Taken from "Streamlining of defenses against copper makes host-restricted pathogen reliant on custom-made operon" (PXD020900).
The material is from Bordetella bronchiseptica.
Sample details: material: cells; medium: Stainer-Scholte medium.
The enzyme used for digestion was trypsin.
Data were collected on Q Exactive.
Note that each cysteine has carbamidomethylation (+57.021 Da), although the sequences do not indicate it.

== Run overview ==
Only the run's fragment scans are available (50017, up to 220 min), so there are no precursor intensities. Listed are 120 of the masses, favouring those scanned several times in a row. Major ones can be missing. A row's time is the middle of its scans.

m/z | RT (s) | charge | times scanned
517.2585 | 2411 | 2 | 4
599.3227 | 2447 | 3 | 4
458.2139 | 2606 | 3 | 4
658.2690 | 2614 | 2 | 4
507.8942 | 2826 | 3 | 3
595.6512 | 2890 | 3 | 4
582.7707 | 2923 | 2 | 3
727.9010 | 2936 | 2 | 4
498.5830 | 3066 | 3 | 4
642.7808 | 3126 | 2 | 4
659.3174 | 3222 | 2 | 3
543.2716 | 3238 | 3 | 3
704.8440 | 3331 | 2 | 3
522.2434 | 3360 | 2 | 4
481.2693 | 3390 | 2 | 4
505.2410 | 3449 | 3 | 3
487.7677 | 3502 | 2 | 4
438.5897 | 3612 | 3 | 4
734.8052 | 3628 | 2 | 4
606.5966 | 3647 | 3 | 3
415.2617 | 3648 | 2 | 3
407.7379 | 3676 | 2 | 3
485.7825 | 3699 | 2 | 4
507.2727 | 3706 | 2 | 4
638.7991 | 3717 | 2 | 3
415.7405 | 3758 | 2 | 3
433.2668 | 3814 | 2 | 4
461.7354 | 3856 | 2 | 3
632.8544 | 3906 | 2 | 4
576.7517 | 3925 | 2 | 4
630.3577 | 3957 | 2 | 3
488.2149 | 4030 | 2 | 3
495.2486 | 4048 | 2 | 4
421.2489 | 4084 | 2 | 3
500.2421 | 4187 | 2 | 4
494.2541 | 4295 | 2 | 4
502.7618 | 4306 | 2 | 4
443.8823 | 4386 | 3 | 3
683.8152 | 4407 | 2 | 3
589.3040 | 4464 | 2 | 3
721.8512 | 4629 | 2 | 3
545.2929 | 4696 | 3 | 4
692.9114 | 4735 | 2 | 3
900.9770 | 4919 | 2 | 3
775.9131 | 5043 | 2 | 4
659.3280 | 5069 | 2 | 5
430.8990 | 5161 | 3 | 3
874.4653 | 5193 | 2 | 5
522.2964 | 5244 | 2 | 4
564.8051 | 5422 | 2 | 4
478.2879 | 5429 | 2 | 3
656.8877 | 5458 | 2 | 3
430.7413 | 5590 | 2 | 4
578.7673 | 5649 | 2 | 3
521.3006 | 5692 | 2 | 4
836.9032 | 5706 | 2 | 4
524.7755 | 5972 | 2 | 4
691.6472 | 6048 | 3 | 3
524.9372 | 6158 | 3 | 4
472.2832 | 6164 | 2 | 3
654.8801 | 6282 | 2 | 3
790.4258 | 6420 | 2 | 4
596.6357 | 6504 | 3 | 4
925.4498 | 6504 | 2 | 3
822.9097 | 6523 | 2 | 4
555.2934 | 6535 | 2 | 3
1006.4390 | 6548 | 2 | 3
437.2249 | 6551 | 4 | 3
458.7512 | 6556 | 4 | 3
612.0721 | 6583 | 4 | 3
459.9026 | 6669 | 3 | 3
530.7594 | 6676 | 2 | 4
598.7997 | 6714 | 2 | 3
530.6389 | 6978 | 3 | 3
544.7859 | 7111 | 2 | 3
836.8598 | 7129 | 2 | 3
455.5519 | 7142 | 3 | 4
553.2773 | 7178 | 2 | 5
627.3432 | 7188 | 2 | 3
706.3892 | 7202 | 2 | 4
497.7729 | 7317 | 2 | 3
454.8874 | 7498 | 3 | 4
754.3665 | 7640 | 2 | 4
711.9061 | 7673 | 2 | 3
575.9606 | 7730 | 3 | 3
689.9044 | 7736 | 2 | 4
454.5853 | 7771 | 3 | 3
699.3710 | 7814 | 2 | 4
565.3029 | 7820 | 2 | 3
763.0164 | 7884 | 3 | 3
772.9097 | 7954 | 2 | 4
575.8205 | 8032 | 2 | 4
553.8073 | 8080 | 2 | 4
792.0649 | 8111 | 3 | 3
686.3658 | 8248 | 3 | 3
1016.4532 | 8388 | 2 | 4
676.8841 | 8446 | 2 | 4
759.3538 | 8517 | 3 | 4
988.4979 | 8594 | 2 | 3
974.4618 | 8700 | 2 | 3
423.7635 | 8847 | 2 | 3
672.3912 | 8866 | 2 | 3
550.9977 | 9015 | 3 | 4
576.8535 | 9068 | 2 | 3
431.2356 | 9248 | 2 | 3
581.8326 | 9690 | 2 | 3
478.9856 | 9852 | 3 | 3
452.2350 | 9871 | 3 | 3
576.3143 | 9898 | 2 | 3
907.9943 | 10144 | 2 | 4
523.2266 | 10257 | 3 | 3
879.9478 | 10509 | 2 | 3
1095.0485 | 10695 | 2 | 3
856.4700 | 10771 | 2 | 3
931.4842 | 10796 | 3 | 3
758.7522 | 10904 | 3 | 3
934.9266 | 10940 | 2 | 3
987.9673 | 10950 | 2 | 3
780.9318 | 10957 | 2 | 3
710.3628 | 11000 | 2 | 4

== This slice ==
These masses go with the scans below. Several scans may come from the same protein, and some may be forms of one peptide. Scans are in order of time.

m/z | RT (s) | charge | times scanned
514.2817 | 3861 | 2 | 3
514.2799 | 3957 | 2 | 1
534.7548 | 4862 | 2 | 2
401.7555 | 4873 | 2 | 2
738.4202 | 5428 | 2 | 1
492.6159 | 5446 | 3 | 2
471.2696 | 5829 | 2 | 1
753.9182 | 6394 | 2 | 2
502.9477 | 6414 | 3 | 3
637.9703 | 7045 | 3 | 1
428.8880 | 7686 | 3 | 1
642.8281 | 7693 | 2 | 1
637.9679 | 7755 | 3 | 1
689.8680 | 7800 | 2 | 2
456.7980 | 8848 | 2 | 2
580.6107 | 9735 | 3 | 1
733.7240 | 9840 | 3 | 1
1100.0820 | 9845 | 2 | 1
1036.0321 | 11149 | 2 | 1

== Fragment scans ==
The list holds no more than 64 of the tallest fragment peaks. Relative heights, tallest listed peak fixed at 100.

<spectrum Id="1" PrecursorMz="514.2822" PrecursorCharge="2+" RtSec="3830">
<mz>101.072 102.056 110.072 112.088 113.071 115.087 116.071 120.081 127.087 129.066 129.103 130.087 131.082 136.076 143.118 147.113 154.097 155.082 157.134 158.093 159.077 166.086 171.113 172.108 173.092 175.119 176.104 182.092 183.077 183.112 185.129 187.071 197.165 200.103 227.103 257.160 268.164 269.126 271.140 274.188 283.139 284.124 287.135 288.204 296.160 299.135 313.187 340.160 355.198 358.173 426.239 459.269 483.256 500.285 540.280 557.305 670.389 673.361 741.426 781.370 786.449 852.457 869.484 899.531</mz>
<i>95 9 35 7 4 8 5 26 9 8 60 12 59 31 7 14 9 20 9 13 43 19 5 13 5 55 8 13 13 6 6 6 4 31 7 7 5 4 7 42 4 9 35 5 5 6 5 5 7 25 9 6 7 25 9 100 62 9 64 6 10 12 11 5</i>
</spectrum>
Ions assigned: y1 at 175.119, y2 at 274.188, y4 at 500.285, y5 at 557.305, y6 at 670.389, y7 at 741.426, y8 at 869.484, b2 at 159.077, b3 at 287.135, b4 at 358.173, y1-NH3 at 158.093, y2-NH3 at 257.160, y4-NH3 at 483.256, y5-NH3 at 540.280, y8-NH3 at 852.457, y8-H2O 2+ at 426.239, b3-H2O at 269.126, b4-H2O at 340.160, a2 at 131.082, internal-GP-CO at 127.087, internal-LG-CO at 143.118, internal-GP at 155.082, internal-AL-CO at 157.134, internal-LG at 171.113, internal-AQ-CO at 172.108, internal-AL at 185.129, internal-AQ at 200.103, internal-PE at 227.103, internal-LGP at 268.164, internal-AQA at 271.140, internal-GPE at 284.124, internal-QAL at 313.187, immonium Q at 101.072, immonium E at 102.056, immonium R-NH3 at 112.088
Peptide matches:
1. SAQALGPEVR, 0.99
Source protein: Fructose-1,6-bisphosphatase class 1 (fbp, Q7WL20)

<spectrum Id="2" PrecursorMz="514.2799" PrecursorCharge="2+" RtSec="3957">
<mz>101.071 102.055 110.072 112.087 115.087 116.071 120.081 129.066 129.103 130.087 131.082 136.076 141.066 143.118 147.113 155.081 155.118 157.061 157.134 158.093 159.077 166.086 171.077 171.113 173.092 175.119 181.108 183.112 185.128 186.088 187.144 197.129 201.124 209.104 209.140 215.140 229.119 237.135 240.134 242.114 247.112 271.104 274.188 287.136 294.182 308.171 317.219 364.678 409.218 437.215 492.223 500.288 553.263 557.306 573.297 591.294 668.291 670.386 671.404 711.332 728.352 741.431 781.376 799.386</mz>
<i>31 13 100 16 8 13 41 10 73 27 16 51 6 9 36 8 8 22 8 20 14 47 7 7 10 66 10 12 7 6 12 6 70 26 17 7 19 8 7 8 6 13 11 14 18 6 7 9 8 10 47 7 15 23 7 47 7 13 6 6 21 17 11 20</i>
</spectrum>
The same precursor as scan 1, but 2 min later. The peaks in common include that scan's b2, b3, y1, y2, y4, y5, y6 and y7.
Ions assigned: y1 at 175.119, y2 at 274.188, y4 at 500.288, y5 at 557.306, y6 at 670.386, y7 at 741.431, b2 at 159.077, b3 at 287.136, y1-NH3 at 158.093, b2-H2O at 141.066, a2 at 131.082, immonium Q at 101.071, immonium E at 102.055, immonium R-NH3 at 112.087
Peptide matches:
1. SAQALGPEVR, 0.99
Source protein: Fructose-1,6-bisphosphatase class 1 (fbp, Q7WL20)
Another precursor seems to contribute: DIAHVGMER, charge 2, m/z 514.26; its peaks: b2 at 229.119, b4 at 437.215, y4 at 492.223, y5 at 591.294, y6 at 728.352, y7 at 799.386

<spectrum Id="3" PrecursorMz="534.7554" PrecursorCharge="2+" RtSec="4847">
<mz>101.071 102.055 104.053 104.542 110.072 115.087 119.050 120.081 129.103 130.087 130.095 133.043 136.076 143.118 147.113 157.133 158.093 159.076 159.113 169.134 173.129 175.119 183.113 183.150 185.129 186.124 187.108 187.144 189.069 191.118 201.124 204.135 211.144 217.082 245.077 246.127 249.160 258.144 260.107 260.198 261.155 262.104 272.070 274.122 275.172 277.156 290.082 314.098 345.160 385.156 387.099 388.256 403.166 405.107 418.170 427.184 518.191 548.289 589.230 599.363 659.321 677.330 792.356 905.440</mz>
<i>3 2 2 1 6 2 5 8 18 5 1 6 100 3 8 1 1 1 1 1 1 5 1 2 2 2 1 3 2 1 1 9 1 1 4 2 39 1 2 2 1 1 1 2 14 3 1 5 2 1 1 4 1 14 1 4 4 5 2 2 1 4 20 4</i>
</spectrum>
Ions assigned: y1 at 147.113, y2 at 204.135, y3 at 275.172, y4 at 388.256, y5 at 548.289, y6 at 677.330, y7 at 792.356, y8 at 905.440, b2 at 277.156, y1-H2O at 129.103, y1-NH3 at 130.087, y2-H2O at 186.124, y2-NH3 at 187.108, y3-NH3 at 258.144, y6-H2O at 659.321, a2 at 249.160, internal-LA-CO at 157.133, internal-LA at 185.129, internal-DE-CO at 217.082, internal-DE at 245.077, internal-CL-CO at 246.127, internal-EC-H2O at 272.070, internal-CL at 274.122, internal-EC at 290.082, internal-CLA at 345.160, internal-ECL-H2O at 385.156, internal-DEC-H2O at 387.099, internal-ECL at 403.166, internal-DEC at 405.107, internal-IDEC at 518.191, immonium E at 102.055, immonium C(cam) at 133.043, immonium Y at 136.076
Peptide matches:
1. YIDECLAGK, 0.99
Source protein: Fructose-1,6-bisphosphatase class 1 (fbp, Q7WL20)

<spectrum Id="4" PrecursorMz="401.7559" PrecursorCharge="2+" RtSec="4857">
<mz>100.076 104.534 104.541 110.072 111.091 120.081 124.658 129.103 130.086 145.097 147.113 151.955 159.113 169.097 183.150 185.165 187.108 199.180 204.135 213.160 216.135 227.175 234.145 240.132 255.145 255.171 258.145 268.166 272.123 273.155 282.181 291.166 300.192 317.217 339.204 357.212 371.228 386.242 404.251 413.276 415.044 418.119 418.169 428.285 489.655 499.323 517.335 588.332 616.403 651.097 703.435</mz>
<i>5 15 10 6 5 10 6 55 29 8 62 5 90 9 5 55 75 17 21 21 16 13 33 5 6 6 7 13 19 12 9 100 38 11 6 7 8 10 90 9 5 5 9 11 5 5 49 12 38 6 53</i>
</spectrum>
Ions assigned: y1 at 147.113, y2 at 234.145, y3 at 291.166, y4 at 404.251, y5 at 517.335, y6 at 616.403, y7 at 703.435, b2 at 187.108, y1-H2O at 129.103, y1-NH3 at 130.086, y2-H2O at 216.135, y3-H2O at 273.155, y4-H2O at 386.242, y5-H2O at 499.323, y6-NH3 2+ at 300.192, b2-H2O at 169.097, b3-H2O at 268.166, a2 at 159.113, internal-VI-CO at 185.165, internal-IL-CO at 199.180, internal-VI at 213.160, internal-IL at 227.175, internal-LGS-H2O at 240.132, internal-LGS at 258.145, internal-ILGS at 371.228, internal-SVIL at 413.276
Peptide matches:
1. VSVILGSK, 0.99
Source protein: Fructose-1,6-bisphosphatase class 1 (fbp, Q7WL20)

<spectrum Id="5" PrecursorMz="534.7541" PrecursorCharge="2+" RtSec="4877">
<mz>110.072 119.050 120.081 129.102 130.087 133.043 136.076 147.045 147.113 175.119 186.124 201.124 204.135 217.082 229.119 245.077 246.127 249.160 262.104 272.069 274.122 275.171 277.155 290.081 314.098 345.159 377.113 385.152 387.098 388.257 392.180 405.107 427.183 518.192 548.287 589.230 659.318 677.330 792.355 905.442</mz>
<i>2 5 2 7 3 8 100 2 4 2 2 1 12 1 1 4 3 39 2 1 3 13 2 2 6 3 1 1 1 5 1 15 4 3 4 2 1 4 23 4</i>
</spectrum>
The same precursor as scan 3. Recurring here: scan 3's y1, y2, y3, y4, y5, y6, y7 and y8.
Ions assigned: y1 at 147.113, y2 at 204.135, y3 at 275.171, y4 at 388.257, y5 at 548.287, y6 at 677.330, y7 at 792.355, y8 at 905.442, b2 at 277.155, b3 at 392.180, y1-H2O at 129.102, y1-NH3 at 130.087, y2-H2O at 186.124, y6-H2O at 659.318, a2 at 249.160, internal-ID-CO at 201.124, internal-DE-CO at 217.082, internal-ID at 229.119, internal-DE at 245.077, internal-CL-CO at 246.127, internal-EC-H2O at 272.069, internal-CL at 274.122, internal-EC at 290.081, internal-CLA at 345.159, internal-DEC-H2O at 387.098, internal-DEC at 405.107, internal-IDEC at 518.192, immonium C(cam) at 133.043, immonium Y at 136.076
Peptide matches:
1. YIDECLAGK, 0.99
Source protein: Fructose-1,6-bisphosphatase class 1 (fbp, Q7WL20)

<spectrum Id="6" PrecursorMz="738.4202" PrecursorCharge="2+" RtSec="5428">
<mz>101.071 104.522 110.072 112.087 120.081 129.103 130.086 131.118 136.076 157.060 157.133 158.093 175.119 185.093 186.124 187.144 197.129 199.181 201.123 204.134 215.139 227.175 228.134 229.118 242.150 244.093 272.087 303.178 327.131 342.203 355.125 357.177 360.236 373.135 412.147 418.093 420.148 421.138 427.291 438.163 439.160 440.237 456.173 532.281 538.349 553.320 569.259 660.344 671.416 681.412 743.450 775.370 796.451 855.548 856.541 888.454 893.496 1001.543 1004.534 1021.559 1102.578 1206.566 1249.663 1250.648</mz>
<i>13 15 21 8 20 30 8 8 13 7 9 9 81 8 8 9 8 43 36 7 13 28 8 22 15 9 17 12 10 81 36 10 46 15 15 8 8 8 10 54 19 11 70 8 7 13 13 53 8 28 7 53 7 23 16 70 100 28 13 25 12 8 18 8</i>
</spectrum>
Ions assigned: y1 at 175.119, y2 at 303.178, y3 at 440.237, y4 at 553.320, y5 at 681.412, y6 at 796.451, y7 at 893.496, y8 at 1021.559, y10 at 1249.663, b2 at 227.175, b3 at 342.203, y1-NH3 at 158.093, y8-NH3 at 1004.534, a2 at 199.181, internal-DIQ at 357.177, immonium Q at 101.071, immonium H at 110.072, immonium R-NH3 at 112.087
Peptide matches:
1. ILDIQPDKLHQR, 0.99
Source protein: Fructose-1,6-bisphosphatase class 1 (fbp, Q7WL20)

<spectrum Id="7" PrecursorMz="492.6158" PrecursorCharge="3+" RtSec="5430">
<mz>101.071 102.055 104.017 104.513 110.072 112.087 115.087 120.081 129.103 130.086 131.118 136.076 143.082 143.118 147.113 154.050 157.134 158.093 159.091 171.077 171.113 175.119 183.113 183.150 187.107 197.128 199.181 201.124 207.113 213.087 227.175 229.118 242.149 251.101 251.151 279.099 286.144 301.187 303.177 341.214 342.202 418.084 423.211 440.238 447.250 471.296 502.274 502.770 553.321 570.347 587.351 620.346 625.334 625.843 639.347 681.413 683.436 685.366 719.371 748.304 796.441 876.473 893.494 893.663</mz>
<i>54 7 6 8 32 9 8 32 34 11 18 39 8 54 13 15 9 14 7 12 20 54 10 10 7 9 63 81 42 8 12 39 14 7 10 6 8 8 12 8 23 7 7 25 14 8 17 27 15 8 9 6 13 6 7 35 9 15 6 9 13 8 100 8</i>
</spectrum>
The same neutral mass as scan 6, at another charge and at about the same time. Shared peaks include scan 6's b3, y1, y2, y3, y4, y5, y6 and y7.
Ions assigned: y1 at 175.119, y2 at 303.177, y3 at 440.238, y4 at 553.321, y5 at 681.413, y5 2+ at 341.214, y6 at 796.441, y7 at 893.494, y7 2+ at 447.250, y10 2+ at 625.334, b2 at 227.175, b3 at 342.202, y1-NH3 at 158.093, y3-NH3 at 423.211, y7-NH3 at 876.473, y8-H2O 2+ at 502.274, y8-NH3 2+ at 502.770, a2 at 199.181, internal-LD-CO at 201.124, internal-PD at 213.087, internal-LD at 229.118, internal-IQ at 242.149, internal-LH at 251.151, immonium Q at 101.071, immonium H at 110.072, immonium R-NH3 at 112.087
Peptide matches:
1. ILDIQPDKLHQR, 0.99
Source protein: Fructose-1,6-bisphosphatase class 1 (fbp, Q7WL20)

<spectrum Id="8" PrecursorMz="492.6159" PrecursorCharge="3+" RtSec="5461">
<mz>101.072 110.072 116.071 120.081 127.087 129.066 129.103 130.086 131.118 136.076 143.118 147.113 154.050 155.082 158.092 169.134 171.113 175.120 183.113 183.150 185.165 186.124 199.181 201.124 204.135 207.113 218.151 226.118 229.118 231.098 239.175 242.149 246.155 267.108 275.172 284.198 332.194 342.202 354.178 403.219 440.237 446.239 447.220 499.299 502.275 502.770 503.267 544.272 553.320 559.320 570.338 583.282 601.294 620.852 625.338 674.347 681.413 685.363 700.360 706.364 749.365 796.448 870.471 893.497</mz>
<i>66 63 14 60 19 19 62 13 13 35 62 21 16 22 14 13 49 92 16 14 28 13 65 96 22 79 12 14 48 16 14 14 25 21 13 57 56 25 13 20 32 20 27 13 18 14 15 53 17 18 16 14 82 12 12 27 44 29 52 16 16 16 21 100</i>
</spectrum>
The same neutral mass as scan 6, at another charge. Shared peaks include that scan's b3, y1, y3, y4, y5, y6 and y7.
Ions assigned: y1 at 175.120, y3 at 440.237, y4 at 553.320, y5 at 681.413, y6 at 796.448, y7 at 893.497, y10 2+ at 625.338, b3 at 342.202, y1-NH3 at 158.092, y8-H2O 2+ at 502.275, y8-NH3 2+ at 502.770, a2 at 199.181, immonium Q at 101.072, immonium H at 110.072, y8-NH3 2+ isotope at 503.267
Peptide matches:
1. ILDIQPDKLHQR, 0.99
Source protein: Fructose-1,6-bisphosphatase class 1 (fbp, Q7WL20)

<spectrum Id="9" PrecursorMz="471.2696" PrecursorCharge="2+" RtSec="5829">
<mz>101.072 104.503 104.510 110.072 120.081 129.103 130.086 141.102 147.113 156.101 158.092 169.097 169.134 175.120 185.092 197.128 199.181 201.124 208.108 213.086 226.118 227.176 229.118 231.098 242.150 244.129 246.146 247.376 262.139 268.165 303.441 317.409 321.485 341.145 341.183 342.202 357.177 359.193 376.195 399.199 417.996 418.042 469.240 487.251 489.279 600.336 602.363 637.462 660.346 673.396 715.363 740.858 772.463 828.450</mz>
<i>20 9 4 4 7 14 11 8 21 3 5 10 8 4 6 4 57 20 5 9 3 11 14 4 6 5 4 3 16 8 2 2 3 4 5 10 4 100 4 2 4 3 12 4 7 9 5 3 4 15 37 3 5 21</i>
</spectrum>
Against scan 7, this peptide measures about 534.30 Da lighter. The peaks in common include that scan's b2 and b3. Moved by the same mass: scan 7's y5 to 147.113 (y1 here), y6 to 262.139 (y2 here), y7 to 359.193 (y3 here).
Ions assigned: y1 at 147.113, y2 at 262.139, y3 at 359.193, y4 at 487.251, y4 2+ at 244.129, y5 at 600.336, y6 at 715.363, y7 at 828.450, b2 at 227.176, b3 at 342.202, y1-H2O at 129.103, y1-NH3 at 130.086, y3-H2O at 341.183, y4-H2O at 469.240, a2 at 199.181, internal-PD-CO at 185.092, internal-LD-CO at 201.124, internal-PD at 213.086, internal-QP at 226.118, internal-LD at 229.118, internal-IQ at 242.150, internal-QPD at 341.145, internal-DIQ at 357.177, immonium Q at 101.072
Peptide matches:
1. ILDIQPDK, 0.99
Source protein: Fructose-1,6-bisphosphatase class 1 (fbp, Q7WL20)

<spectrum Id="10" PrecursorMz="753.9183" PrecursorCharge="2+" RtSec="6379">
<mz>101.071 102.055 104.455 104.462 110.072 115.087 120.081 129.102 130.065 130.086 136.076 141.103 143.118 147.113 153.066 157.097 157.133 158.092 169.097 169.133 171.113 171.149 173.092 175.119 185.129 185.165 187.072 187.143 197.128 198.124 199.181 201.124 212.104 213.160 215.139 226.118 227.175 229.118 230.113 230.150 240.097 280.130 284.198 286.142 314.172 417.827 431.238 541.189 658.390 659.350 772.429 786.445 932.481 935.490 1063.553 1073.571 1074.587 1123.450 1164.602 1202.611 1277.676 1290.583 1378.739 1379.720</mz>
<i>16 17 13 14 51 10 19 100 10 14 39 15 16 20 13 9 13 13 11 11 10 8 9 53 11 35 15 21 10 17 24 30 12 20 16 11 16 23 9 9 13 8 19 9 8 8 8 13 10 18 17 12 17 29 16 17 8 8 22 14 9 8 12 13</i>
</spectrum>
Ions assigned: y1 at 175.119, y3 at 431.238, y5 at 659.350, y6 at 772.429, y7 at 935.490, y8 at 1063.553, y9 at 1164.602, y10 at 1277.676, y11 at 1378.739, b2 at 230.150, y1-NH3 at 158.092, immonium Q at 101.071, immonium E at 102.055, immonium Y at 136.076
Peptide matches:
1. KTLTQYLVEQQR, 0.99
Source protein: Fructose-1,6-bisphosphatase class 1 (fbp, Q7WL20)

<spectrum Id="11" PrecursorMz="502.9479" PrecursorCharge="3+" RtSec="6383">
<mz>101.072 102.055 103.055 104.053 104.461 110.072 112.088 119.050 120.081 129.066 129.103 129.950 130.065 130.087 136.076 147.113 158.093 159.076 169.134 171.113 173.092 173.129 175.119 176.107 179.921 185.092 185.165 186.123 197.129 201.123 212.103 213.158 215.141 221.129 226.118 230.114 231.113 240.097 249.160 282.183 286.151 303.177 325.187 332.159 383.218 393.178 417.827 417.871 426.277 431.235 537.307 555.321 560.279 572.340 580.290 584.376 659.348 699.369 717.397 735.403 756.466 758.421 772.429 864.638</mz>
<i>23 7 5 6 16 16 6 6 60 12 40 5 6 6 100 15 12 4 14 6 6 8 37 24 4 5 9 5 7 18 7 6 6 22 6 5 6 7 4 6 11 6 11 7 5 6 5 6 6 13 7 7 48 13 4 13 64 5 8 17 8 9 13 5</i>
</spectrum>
Same neutral mass as scan 10, in a different charge state and at about the same time. Recurring here: scan 10's y1, y3, y5 and y6.
Ions assigned: y1 at 175.119, y2 at 303.177, y3 at 431.235, y4 at 560.279, y5 at 659.348, y6 at 772.429, b5 at 572.340, b6 at 735.403, y1-NH3 at 158.093, y2-NH3 at 286.151, b4-H2O at 426.277, b5-NH3 at 555.321, b6-H2O at 717.397, internal-LV-CO at 185.165, internal-TL-H2O at 197.129, internal-TQ-H2O at 212.103, internal-LV at 213.158, internal-TL at 215.141, internal-TQ at 230.114, internal-TQY at 393.178, immonium Q at 101.072, immonium E at 102.055, immonium R-NH3 at 112.088, immonium Y at 136.076
Peptide matches:
1. KTLTQYLVEQQR, 0.99
Source protein: Fructose-1,6-bisphosphatase class 1 (fbp, Q7WL20)

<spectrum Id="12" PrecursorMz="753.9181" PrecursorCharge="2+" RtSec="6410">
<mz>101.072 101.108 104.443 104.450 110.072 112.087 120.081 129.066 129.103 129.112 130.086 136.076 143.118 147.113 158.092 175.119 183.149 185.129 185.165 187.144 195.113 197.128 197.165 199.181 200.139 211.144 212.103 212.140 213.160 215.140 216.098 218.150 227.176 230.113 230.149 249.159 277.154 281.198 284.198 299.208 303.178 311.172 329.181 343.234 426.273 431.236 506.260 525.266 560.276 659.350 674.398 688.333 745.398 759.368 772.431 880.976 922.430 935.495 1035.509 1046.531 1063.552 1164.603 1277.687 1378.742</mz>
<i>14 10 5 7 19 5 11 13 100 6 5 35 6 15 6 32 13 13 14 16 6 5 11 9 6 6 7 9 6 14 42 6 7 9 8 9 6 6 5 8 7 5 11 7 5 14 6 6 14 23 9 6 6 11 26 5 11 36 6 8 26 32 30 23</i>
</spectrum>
The same neutral mass as scan 11, in a different charge state and at about the same time. Recurring here: scan 11's y1, y2, y3, y4, y5 and y6.
Ions assigned: y1 at 175.119, y2 at 303.178, y3 at 431.236, y4 at 560.276, y5 at 659.350, y6 at 772.431, y7 at 935.495, y8 at 1063.552, y9 at 1164.603, y10 at 1277.687, y11 at 1378.742, b2 at 230.149, b3 at 343.234, y1-NH3 at 158.092, y8-NH3 at 1046.531, b2-H2O at 212.140, b4-H2O at 426.273, a1 at 101.108, precursor-NH3 2+ at 745.398, internal-LV-CO at 185.165, internal-TL-CO at 187.144, internal-TL-H2O at 197.128, internal-TQ-H2O at 212.103, internal-LV at 213.160, internal-TL at 215.140, internal-TQ at 230.113, internal-YL-CO at 249.159, internal-YL at 277.154, internal-LTQY at 506.260, immonium Q at 101.072, immonium R-NH3 at 112.087, immonium R at 129.112, immonium Y at 136.076
Peptide matches:
1. KTLTQYLVEQQR, 0.99
Source protein: Fructose-1,6-bisphosphatase class 1 (fbp, Q7WL20)

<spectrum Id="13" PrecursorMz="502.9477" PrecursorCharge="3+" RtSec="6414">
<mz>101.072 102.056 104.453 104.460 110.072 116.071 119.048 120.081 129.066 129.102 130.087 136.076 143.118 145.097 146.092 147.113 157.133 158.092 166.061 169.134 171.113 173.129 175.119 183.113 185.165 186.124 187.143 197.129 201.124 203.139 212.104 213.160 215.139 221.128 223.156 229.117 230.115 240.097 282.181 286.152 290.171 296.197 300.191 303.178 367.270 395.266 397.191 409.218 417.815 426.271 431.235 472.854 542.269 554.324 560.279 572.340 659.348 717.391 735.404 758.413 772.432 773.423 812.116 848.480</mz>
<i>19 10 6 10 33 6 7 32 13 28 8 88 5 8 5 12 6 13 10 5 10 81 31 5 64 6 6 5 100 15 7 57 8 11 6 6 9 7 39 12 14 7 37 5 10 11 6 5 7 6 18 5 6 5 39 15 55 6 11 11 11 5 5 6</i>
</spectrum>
Same neutral mass as scan 12, at another charge and at about the same time. Shared peaks include scan 12's y1, y2, y3, y4, y5 and y6.
Ions assigned: y1 at 175.119, y2 at 303.178, y3 at 431.235, y4 at 560.279, y5 at 659.348, y6 at 772.432, b5 at 572.340, b6 at 735.404, b7 at 848.480, y1-NH3 at 158.092, y2-NH3 at 286.152, y4-H2O at 542.269, b4-H2O at 426.271, b5-H2O at 554.324, b6-H2O at 717.391, immonium Q at 101.072, immonium E at 102.056, immonium Y at 136.076
Peptide matches:
1. KTLTQYLVEQQR, 0.99
Source protein: Fructose-1,6-bisphosphatase class 1 (fbp, Q7WL20)

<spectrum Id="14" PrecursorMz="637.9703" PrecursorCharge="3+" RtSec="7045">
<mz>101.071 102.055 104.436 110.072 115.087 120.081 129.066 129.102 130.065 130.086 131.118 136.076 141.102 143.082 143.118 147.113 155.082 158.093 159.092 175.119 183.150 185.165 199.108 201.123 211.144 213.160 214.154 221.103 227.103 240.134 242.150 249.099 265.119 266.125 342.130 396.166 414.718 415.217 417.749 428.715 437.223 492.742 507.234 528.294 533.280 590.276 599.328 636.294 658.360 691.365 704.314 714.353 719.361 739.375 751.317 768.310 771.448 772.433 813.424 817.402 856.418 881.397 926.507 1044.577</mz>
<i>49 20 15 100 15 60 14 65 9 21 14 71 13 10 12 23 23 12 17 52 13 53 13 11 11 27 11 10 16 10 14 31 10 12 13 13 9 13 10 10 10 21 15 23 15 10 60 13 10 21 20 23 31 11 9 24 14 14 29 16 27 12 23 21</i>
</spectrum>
Ions assigned: y1 at 175.119, y4 at 507.234, y6 at 768.310, y7 at 881.397, b2 at 211.144, y1-NH3 at 158.093, y5-CH4SO at 590.276, y6-CH4SO at 704.314, y7-CH4SO at 817.402, a2 at 183.150, immonium E at 102.055, immonium F at 120.081
Peptide matches:
1. IPEDTKEFAINM[+15.9949]SNMR, 0.90
Source protein: Fructose-1,6-bisphosphatase class 1 (fbp, Q7WL20)
Another precursor seems to contribute: RTQFWHQLVDAPGQAR, charge 3, m/z 637.33; its peaks: b4 at 533.280, y6 at 599.328, y7 at 714.353, b5 at 719.361, y8 at 813.424, b6 at 856.418, y9 at 926.507

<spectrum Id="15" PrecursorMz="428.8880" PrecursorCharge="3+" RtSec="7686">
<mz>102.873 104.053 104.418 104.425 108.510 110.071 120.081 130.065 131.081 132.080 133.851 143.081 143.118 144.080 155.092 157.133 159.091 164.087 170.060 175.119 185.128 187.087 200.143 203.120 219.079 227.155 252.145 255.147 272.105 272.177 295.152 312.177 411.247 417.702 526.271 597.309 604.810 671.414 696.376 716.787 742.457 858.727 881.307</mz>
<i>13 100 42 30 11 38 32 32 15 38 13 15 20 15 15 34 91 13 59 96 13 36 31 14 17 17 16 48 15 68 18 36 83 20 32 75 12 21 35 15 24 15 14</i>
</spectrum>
Ions assigned: y1 at 175.119, y2 at 312.177, y3 at 411.247, y4 at 526.271, y5 at 597.309, y6 at 696.376, y2-NH3 at 295.152, a2 at 272.177, internal-IA-CO at 157.133, internal-IA at 185.128, internal-SM at 219.079, immonium M at 104.053, immonium H at 110.071, immonium W at 159.091
Peptide matches:
1. WIASMVADVHR, 0.99
Source protein: Fructose-1,6-bisphosphatase class 1 (fbp, Q7WL20)

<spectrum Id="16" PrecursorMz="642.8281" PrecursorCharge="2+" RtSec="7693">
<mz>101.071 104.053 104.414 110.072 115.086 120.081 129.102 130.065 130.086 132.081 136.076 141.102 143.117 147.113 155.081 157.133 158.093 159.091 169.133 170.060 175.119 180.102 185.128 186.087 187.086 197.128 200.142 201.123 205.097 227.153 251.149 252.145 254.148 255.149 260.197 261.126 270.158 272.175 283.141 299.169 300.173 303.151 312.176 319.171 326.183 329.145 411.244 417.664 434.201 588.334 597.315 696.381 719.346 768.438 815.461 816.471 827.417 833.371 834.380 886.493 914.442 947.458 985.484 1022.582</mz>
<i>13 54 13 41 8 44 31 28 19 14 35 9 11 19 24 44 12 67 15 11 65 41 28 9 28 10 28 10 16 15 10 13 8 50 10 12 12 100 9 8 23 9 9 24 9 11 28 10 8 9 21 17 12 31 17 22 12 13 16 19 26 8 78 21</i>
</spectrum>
Same neutral mass as scan 15, in a different charge state and at about the same time. The peaks in common include scan 15's y1, y2, y3, y5 and y6.
Ions assigned: y1 at 175.119, y2 at 312.176, y3 at 411.244, y5 at 597.315, y6 at 696.381, y7 at 827.417, y8 at 914.442, y9 at 985.484, b2 at 300.173, y1-NH3 at 158.093, a2 at 272.175, immonium M at 104.053, immonium H at 110.072, immonium W at 159.091
Peptide matches:
1. WIASMVADVHR, 0.99
Source protein: Fructose-1,6-bisphosphatase class 1 (fbp, Q7WL20)

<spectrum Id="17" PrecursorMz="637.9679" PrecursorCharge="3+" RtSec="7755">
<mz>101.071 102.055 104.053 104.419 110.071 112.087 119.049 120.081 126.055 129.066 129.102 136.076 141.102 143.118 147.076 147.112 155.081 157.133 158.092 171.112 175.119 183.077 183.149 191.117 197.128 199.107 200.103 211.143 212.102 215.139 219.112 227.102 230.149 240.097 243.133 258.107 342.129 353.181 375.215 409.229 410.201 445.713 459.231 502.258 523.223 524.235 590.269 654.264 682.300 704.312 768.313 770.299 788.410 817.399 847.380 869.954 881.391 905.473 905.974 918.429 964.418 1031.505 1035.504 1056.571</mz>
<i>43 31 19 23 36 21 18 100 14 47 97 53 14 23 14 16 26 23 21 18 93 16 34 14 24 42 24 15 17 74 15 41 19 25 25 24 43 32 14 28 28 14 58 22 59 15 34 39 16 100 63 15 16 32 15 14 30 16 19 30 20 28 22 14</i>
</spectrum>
The same precursor as scan 14, but 12 min later. A modification may sit on another residue here, which would move the fragments between the two sites. Recurring here: that scan's b2, y1, y6 and y7.
Ions assigned: y1 at 175.119, y4 at 523.223, y5 at 654.264, y6 at 768.313, y7 at 881.391, b2 at 211.143, b9 at 1031.505, y1-NH3 at 158.092, y4-CH4SO at 459.231, y5-CH4SO at 590.269, y6-CH4SO at 704.312, y7-CH4SO at 817.399, y9-CH4SO at 1035.504, a2 at 183.149, internal-PED at 342.129, immonium E at 102.055, immonium M at 104.053, immonium R-NH3 at 112.087, immonium F at 120.081
Peptide matches:
1. IPEDTKEFAINMSNM[+15.9949]R, 0.85
Source protein: Fructose-1,6-bisphosphatase class 1 (fbp, Q7WL20)

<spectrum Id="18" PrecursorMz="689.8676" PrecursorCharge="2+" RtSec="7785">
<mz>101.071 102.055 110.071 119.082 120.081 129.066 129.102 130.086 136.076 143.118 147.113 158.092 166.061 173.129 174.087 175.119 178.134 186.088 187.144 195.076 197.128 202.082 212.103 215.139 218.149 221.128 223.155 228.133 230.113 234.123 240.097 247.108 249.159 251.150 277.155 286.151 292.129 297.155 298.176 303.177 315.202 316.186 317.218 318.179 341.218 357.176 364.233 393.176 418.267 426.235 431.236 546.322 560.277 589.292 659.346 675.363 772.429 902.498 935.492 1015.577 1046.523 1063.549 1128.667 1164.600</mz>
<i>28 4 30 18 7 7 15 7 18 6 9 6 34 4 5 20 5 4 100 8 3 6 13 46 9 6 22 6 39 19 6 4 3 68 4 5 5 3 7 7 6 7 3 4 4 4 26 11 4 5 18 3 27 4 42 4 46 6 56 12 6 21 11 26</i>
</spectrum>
Relative to scan 13, the neutral mass is about 128.10 Da lighter. Recurring here: scan 13's y1, y2, y3, y4, y5 and y6.
Ions assigned: y1 at 175.119, y2 at 303.177, y3 at 431.236, y4 at 560.277, y5 at 659.346, y6 at 772.429, y7 at 935.492, y8 at 1063.549, y9 at 1164.600, b2 at 215.139, b3 at 316.186, y1-NH3 at 158.092, y2-NH3 at 286.151, y8-NH3 at 1046.523, b2-H2O at 197.128, b3-H2O at 298.176, b4-H2O at 426.235, b5-H2O at 589.292, a2 at 187.144, internal-TQ-H2O at 212.103, internal-TQ at 230.113, internal-YL-CO at 249.159, internal-YL at 277.155, internal-QY at 292.129, internal-VEQ at 357.176, internal-TQY at 393.176, immonium Q at 101.071, immonium E at 102.055, immonium Y at 136.076
Peptide matches:
1. TLTQYLVEQQR, 0.99
Source protein: Fructose-1,6-bisphosphatase class 1 (fbp, Q7WL20)
Another precursor seems to contribute: IHIINLEQTVAK, charge 2, m/z 689.90; its peaks: y1 at 147.113, y2 at 218.149, b2 at 251.150, y3 at 317.218, b3 at 364.233, y4 at 418.267, y5 at 546.322, y6 at 675.363, y8 at 902.498, y9 at 1015.577, y10 at 1128.667

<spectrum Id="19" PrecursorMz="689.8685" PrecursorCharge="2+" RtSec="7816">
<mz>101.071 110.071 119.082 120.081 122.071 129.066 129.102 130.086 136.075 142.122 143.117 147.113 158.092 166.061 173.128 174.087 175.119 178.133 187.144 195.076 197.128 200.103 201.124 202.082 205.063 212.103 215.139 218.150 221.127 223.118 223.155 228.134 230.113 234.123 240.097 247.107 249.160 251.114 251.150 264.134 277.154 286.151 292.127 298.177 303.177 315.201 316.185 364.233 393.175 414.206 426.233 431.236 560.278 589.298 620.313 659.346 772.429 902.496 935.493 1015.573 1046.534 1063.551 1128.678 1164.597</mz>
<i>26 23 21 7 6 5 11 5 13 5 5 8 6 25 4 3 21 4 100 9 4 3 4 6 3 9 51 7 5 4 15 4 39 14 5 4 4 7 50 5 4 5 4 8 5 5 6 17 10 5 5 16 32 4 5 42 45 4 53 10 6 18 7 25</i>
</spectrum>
Same precursor as scan 18. The peaks in common include that scan's y2, y3, y4, y5, y6, y7, y8 and y9.
Ions assigned: y1 at 175.119, y2 at 303.177, y3 at 431.236, y4 at 560.278, y5 at 659.346, y6 at 772.429, y7 at 935.493, y8 at 1063.551, y9 at 1164.597, b2 at 215.139, b3 at 316.185, y1-NH3 at 158.092, y2-NH3 at 286.151, y3-NH3 at 414.206, y8-NH3 at 1046.534, b2-H2O at 197.128, b3-H2O at 298.177, b4-H2O at 426.233, b5-H2O at 589.298, a2 at 187.144, internal-TQ-H2O at 212.103, internal-TQ at 230.113, internal-YL-CO at 249.160, internal-QY-CO at 264.134, internal-YL at 277.154, internal-QY at 292.127, internal-TQY at 393.175, immonium Q at 101.071, immonium Y at 136.075
Peptide matches:
1. TLTQYLVEQQR, 0.99
Source protein: Fructose-1,6-bisphosphatase class 1 (fbp, Q7WL20)

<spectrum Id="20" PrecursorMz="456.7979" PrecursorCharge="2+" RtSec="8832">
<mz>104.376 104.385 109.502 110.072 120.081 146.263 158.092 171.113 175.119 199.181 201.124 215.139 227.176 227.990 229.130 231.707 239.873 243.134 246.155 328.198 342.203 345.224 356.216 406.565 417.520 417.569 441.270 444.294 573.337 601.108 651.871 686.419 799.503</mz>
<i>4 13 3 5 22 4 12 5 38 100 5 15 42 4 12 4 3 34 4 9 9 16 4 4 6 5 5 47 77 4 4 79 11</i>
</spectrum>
Ions assigned: y1 at 175.119, y2 at 246.155, y3 at 345.224, y4 at 444.294, y5 at 573.337, y6 at 686.419, y7 at 799.503, b2 at 227.176, y1-NH3 at 158.092, y2-NH3 at 229.130, y3-NH3 at 328.198, a2 at 199.181, internal-VA at 171.113, internal-IE-CO at 215.139, internal-IE at 243.134, internal-IEV at 342.203, internal-LIE at 356.216, internal-IEVV at 441.270
Peptide matches:
1. LLIEVVAR, 0.99
Source protein: Fructose-1,6-bisphosphatase class 1 (fbp, Q7WL20)

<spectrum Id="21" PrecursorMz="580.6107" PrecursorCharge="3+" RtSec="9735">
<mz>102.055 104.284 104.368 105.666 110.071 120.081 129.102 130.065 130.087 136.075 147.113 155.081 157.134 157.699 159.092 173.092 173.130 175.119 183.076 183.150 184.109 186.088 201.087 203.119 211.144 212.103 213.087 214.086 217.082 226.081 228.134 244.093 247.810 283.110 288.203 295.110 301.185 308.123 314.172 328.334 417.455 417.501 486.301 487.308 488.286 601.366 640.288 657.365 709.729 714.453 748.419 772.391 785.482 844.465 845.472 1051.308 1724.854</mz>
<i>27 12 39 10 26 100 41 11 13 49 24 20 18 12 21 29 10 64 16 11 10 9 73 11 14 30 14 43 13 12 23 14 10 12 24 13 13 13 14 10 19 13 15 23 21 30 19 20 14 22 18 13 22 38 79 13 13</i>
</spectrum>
Ions assigned: y1 at 147.113, y3 at 301.185, y6 at 657.365, y7 at 772.391, b3 at 228.134, y1-H2O at 129.102, y1-NH3 at 130.087, immonium E at 102.055, immonium F at 120.081, immonium Y at 136.075, immonium W at 159.092
Peptide matches:
1. GGIFM[+15.9949]YPWDAREPGK, 0.75
Source protein: Fructose-1,6-bisphosphatase class 1 (fbp, Q7WL20), if the peptide is right

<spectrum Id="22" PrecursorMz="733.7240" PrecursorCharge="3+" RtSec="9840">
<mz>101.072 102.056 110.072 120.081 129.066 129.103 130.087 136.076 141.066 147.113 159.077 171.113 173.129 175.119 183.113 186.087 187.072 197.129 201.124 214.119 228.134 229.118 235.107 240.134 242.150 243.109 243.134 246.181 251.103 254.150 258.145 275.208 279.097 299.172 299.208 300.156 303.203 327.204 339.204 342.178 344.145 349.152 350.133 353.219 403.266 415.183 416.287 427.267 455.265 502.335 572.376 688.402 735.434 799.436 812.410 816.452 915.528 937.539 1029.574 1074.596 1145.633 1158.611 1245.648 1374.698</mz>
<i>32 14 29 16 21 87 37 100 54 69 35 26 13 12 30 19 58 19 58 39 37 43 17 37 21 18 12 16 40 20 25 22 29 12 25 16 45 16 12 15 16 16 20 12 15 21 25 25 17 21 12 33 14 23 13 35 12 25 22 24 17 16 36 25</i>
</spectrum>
Ions assigned: y1 at 147.113, y2 at 275.208, y3 at 403.266, y4 at 502.335, y6 at 688.402, y7 at 816.452, y8 at 915.528, y9 at 1029.574, y10 at 1158.611, y11 at 1245.648, y12 at 1374.698, b2 at 129.066, b3 at 242.150, b4 at 299.172, b6 at 455.265, y1-H2O at 129.103, y1-NH3 at 130.087, y7-NH3 at 799.436, a2 at 101.072, a6 at 427.267, internal-GGV at 214.119, internal-LGG at 228.134, internal-LGS-H2O at 240.134, internal-LGS at 258.145, internal-LGGV at 327.204, internal-NVQ at 342.178, immonium E at 102.056
Peptide matches:
1. GALGGVLGSLESENVQGEVQKK, 0.99
Source protein: Fructose-1,6-bisphosphatase class 1 (fbp, Q7WL20)

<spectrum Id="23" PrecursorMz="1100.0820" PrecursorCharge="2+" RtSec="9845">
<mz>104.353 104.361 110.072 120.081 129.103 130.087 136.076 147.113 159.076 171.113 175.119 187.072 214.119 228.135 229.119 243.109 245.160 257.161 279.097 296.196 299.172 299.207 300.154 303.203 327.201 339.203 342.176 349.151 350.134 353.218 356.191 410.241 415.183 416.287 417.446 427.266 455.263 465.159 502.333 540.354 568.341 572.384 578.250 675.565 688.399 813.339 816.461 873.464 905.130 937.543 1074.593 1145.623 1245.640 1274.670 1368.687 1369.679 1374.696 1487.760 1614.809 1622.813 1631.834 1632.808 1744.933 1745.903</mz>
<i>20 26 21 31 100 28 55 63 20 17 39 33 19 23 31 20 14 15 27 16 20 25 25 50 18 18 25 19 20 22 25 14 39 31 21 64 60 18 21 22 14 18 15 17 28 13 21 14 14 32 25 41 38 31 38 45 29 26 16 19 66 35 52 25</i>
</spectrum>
The same neutral mass as scan 22, in a different charge state and at about the same time. Shared peaks include scan 22's b4, b6, y1, y4, y6, y7, y11 and y12.
Ions assigned: y1 at 147.113, y4 at 502.333, y6 at 688.399, y7 at 816.461, y11 at 1245.640, y12 at 1374.696, y13 at 1487.760, y15 at 1631.834, y16 at 1744.933, b4 at 299.172, b5 at 356.191, b6 at 455.263, b7 at 568.341, y1-H2O at 129.103, y1-NH3 at 130.087, y15-NH3 at 1614.809, a6 at 427.266, a7 at 540.354, internal-GGV at 214.119, internal-LGG at 228.135, internal-LGGV at 327.201, internal-NVQ at 342.176
Peptide matches:
1. GALGGVLGSLESENVQGEVQKK, 0.99
Source protein: Fructose-1,6-bisphosphatase class 1 (fbp, Q7WL20)

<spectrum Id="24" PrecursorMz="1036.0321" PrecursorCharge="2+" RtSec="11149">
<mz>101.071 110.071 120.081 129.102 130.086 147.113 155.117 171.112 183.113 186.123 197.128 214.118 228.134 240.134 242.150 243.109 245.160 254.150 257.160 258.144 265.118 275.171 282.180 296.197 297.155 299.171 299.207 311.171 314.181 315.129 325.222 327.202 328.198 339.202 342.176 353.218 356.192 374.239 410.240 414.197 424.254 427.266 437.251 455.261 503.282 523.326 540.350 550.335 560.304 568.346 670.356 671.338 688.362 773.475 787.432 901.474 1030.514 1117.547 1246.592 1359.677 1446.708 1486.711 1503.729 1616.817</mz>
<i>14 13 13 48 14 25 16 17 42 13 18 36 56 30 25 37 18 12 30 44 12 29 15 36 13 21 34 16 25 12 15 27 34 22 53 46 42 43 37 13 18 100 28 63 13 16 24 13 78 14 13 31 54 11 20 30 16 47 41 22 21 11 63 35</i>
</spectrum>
Compared with scan 23, the neutral mass is about 128.10 Da lighter. Recurring here: scan 23's b4, b5, b6, b7 and y1. Shifted by that mass: that scan's y4 to 374.239 (y3 here), y6 to 560.304 (y5 here), y7 to 688.362 (y6 here), y11 to 1117.547 (y10 here), y12 to 1246.592 (y11 here).
Ions assigned: y1 at 147.113, y2 at 275.171, y3 at 374.239, y4 at 503.282, y5 at 560.304, y6 at 688.362, y7 at 787.432, y8 at 901.474, y9 at 1030.514, y10 at 1117.547, y11 at 1246.592, y12 at 1359.677, y13 at 1446.708, y14 at 1503.729, y15 at 1616.817, b3 at 242.150, b4 at 299.171, b5 at 356.192, b6 at 455.261, b7 at 568.346, y1-H2O at 129.102, y1-NH3 at 130.086, y2-H2O at 257.160, y2-NH3 at 258.144, y6-H2O at 670.356, y6-NH3 at 671.338, y14-NH3 at 1486.711, b6-H2O at 437.251, b7-H2O at 550.335, a2 at 101.071, a5 at 328.198, a6 at 427.266, a7 at 540.350, internal-LG at 171.112, internal-NV-CO at 186.123, internal-NV at 214.118, internal-VQ at 228.134, internal-QGE at 315.129, internal-LGGV at 327.202, internal-NVQ at 342.176, internal-VQGE at 414.197
Peptide matches:
1. GALGGVLGSLESENVQGEVQK, 0.99
Source protein: Fructose-1,6-bisphosphatase class 1 (fbp, Q7WL20)

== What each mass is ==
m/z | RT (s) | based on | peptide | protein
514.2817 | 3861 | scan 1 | SAQALGPEVR | fbp
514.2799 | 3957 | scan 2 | SAQALGPEVR | fbp
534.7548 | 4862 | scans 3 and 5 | YIDECLAGK | fbp
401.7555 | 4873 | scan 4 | VSVILGSK | fbp
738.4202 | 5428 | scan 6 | ILDIQPDKLHQR | fbp
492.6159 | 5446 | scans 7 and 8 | ILDIQPDKLHQR | fbp
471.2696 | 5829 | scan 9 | ILDIQPDK | fbp
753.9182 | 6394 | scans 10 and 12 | KTLTQYLVEQQR | fbp
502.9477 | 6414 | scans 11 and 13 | KTLTQYLVEQQR | fbp
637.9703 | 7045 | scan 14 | IPEDTKEFAINM[+15.9949]SNMR | fbp
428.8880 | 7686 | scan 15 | WIASMVADVHR | fbp
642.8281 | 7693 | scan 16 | WIASMVADVHR | fbp
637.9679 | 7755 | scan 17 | IPEDTKEFAINMSNM[+15.9949]R | fbp
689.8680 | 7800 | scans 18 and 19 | TLTQYLVEQQR | fbp
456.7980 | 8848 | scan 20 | LLIEVVAR | fbp
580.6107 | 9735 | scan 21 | GGIFM[+15.9949]YPWDAREPGK (uncertain) | fbp, if the peptide is right
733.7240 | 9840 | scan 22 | GALGGVLGSLESENVQGEVQKK | fbp
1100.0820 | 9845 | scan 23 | GALGGVLGSLESENVQGEVQKK | fbp
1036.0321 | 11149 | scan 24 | GALGGVLGSLESENVQGEVQK | fbp

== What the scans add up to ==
- Scans 1, 2, 3, 4, 5, 6, 7, 8, 9, 10, 11, 12, 13, 14, 15, 16, 17, 18, 19, 20, 22, 23 and 24: 12 peptides of Fructose-1,6-bisphosphatase class 1 (fbp, Q7WL20). These scans cover residues 4-33, 45-66, 200-215, 224-232, 244-254 and 304-323 of its 339 residues. Scan 21 may belong here too.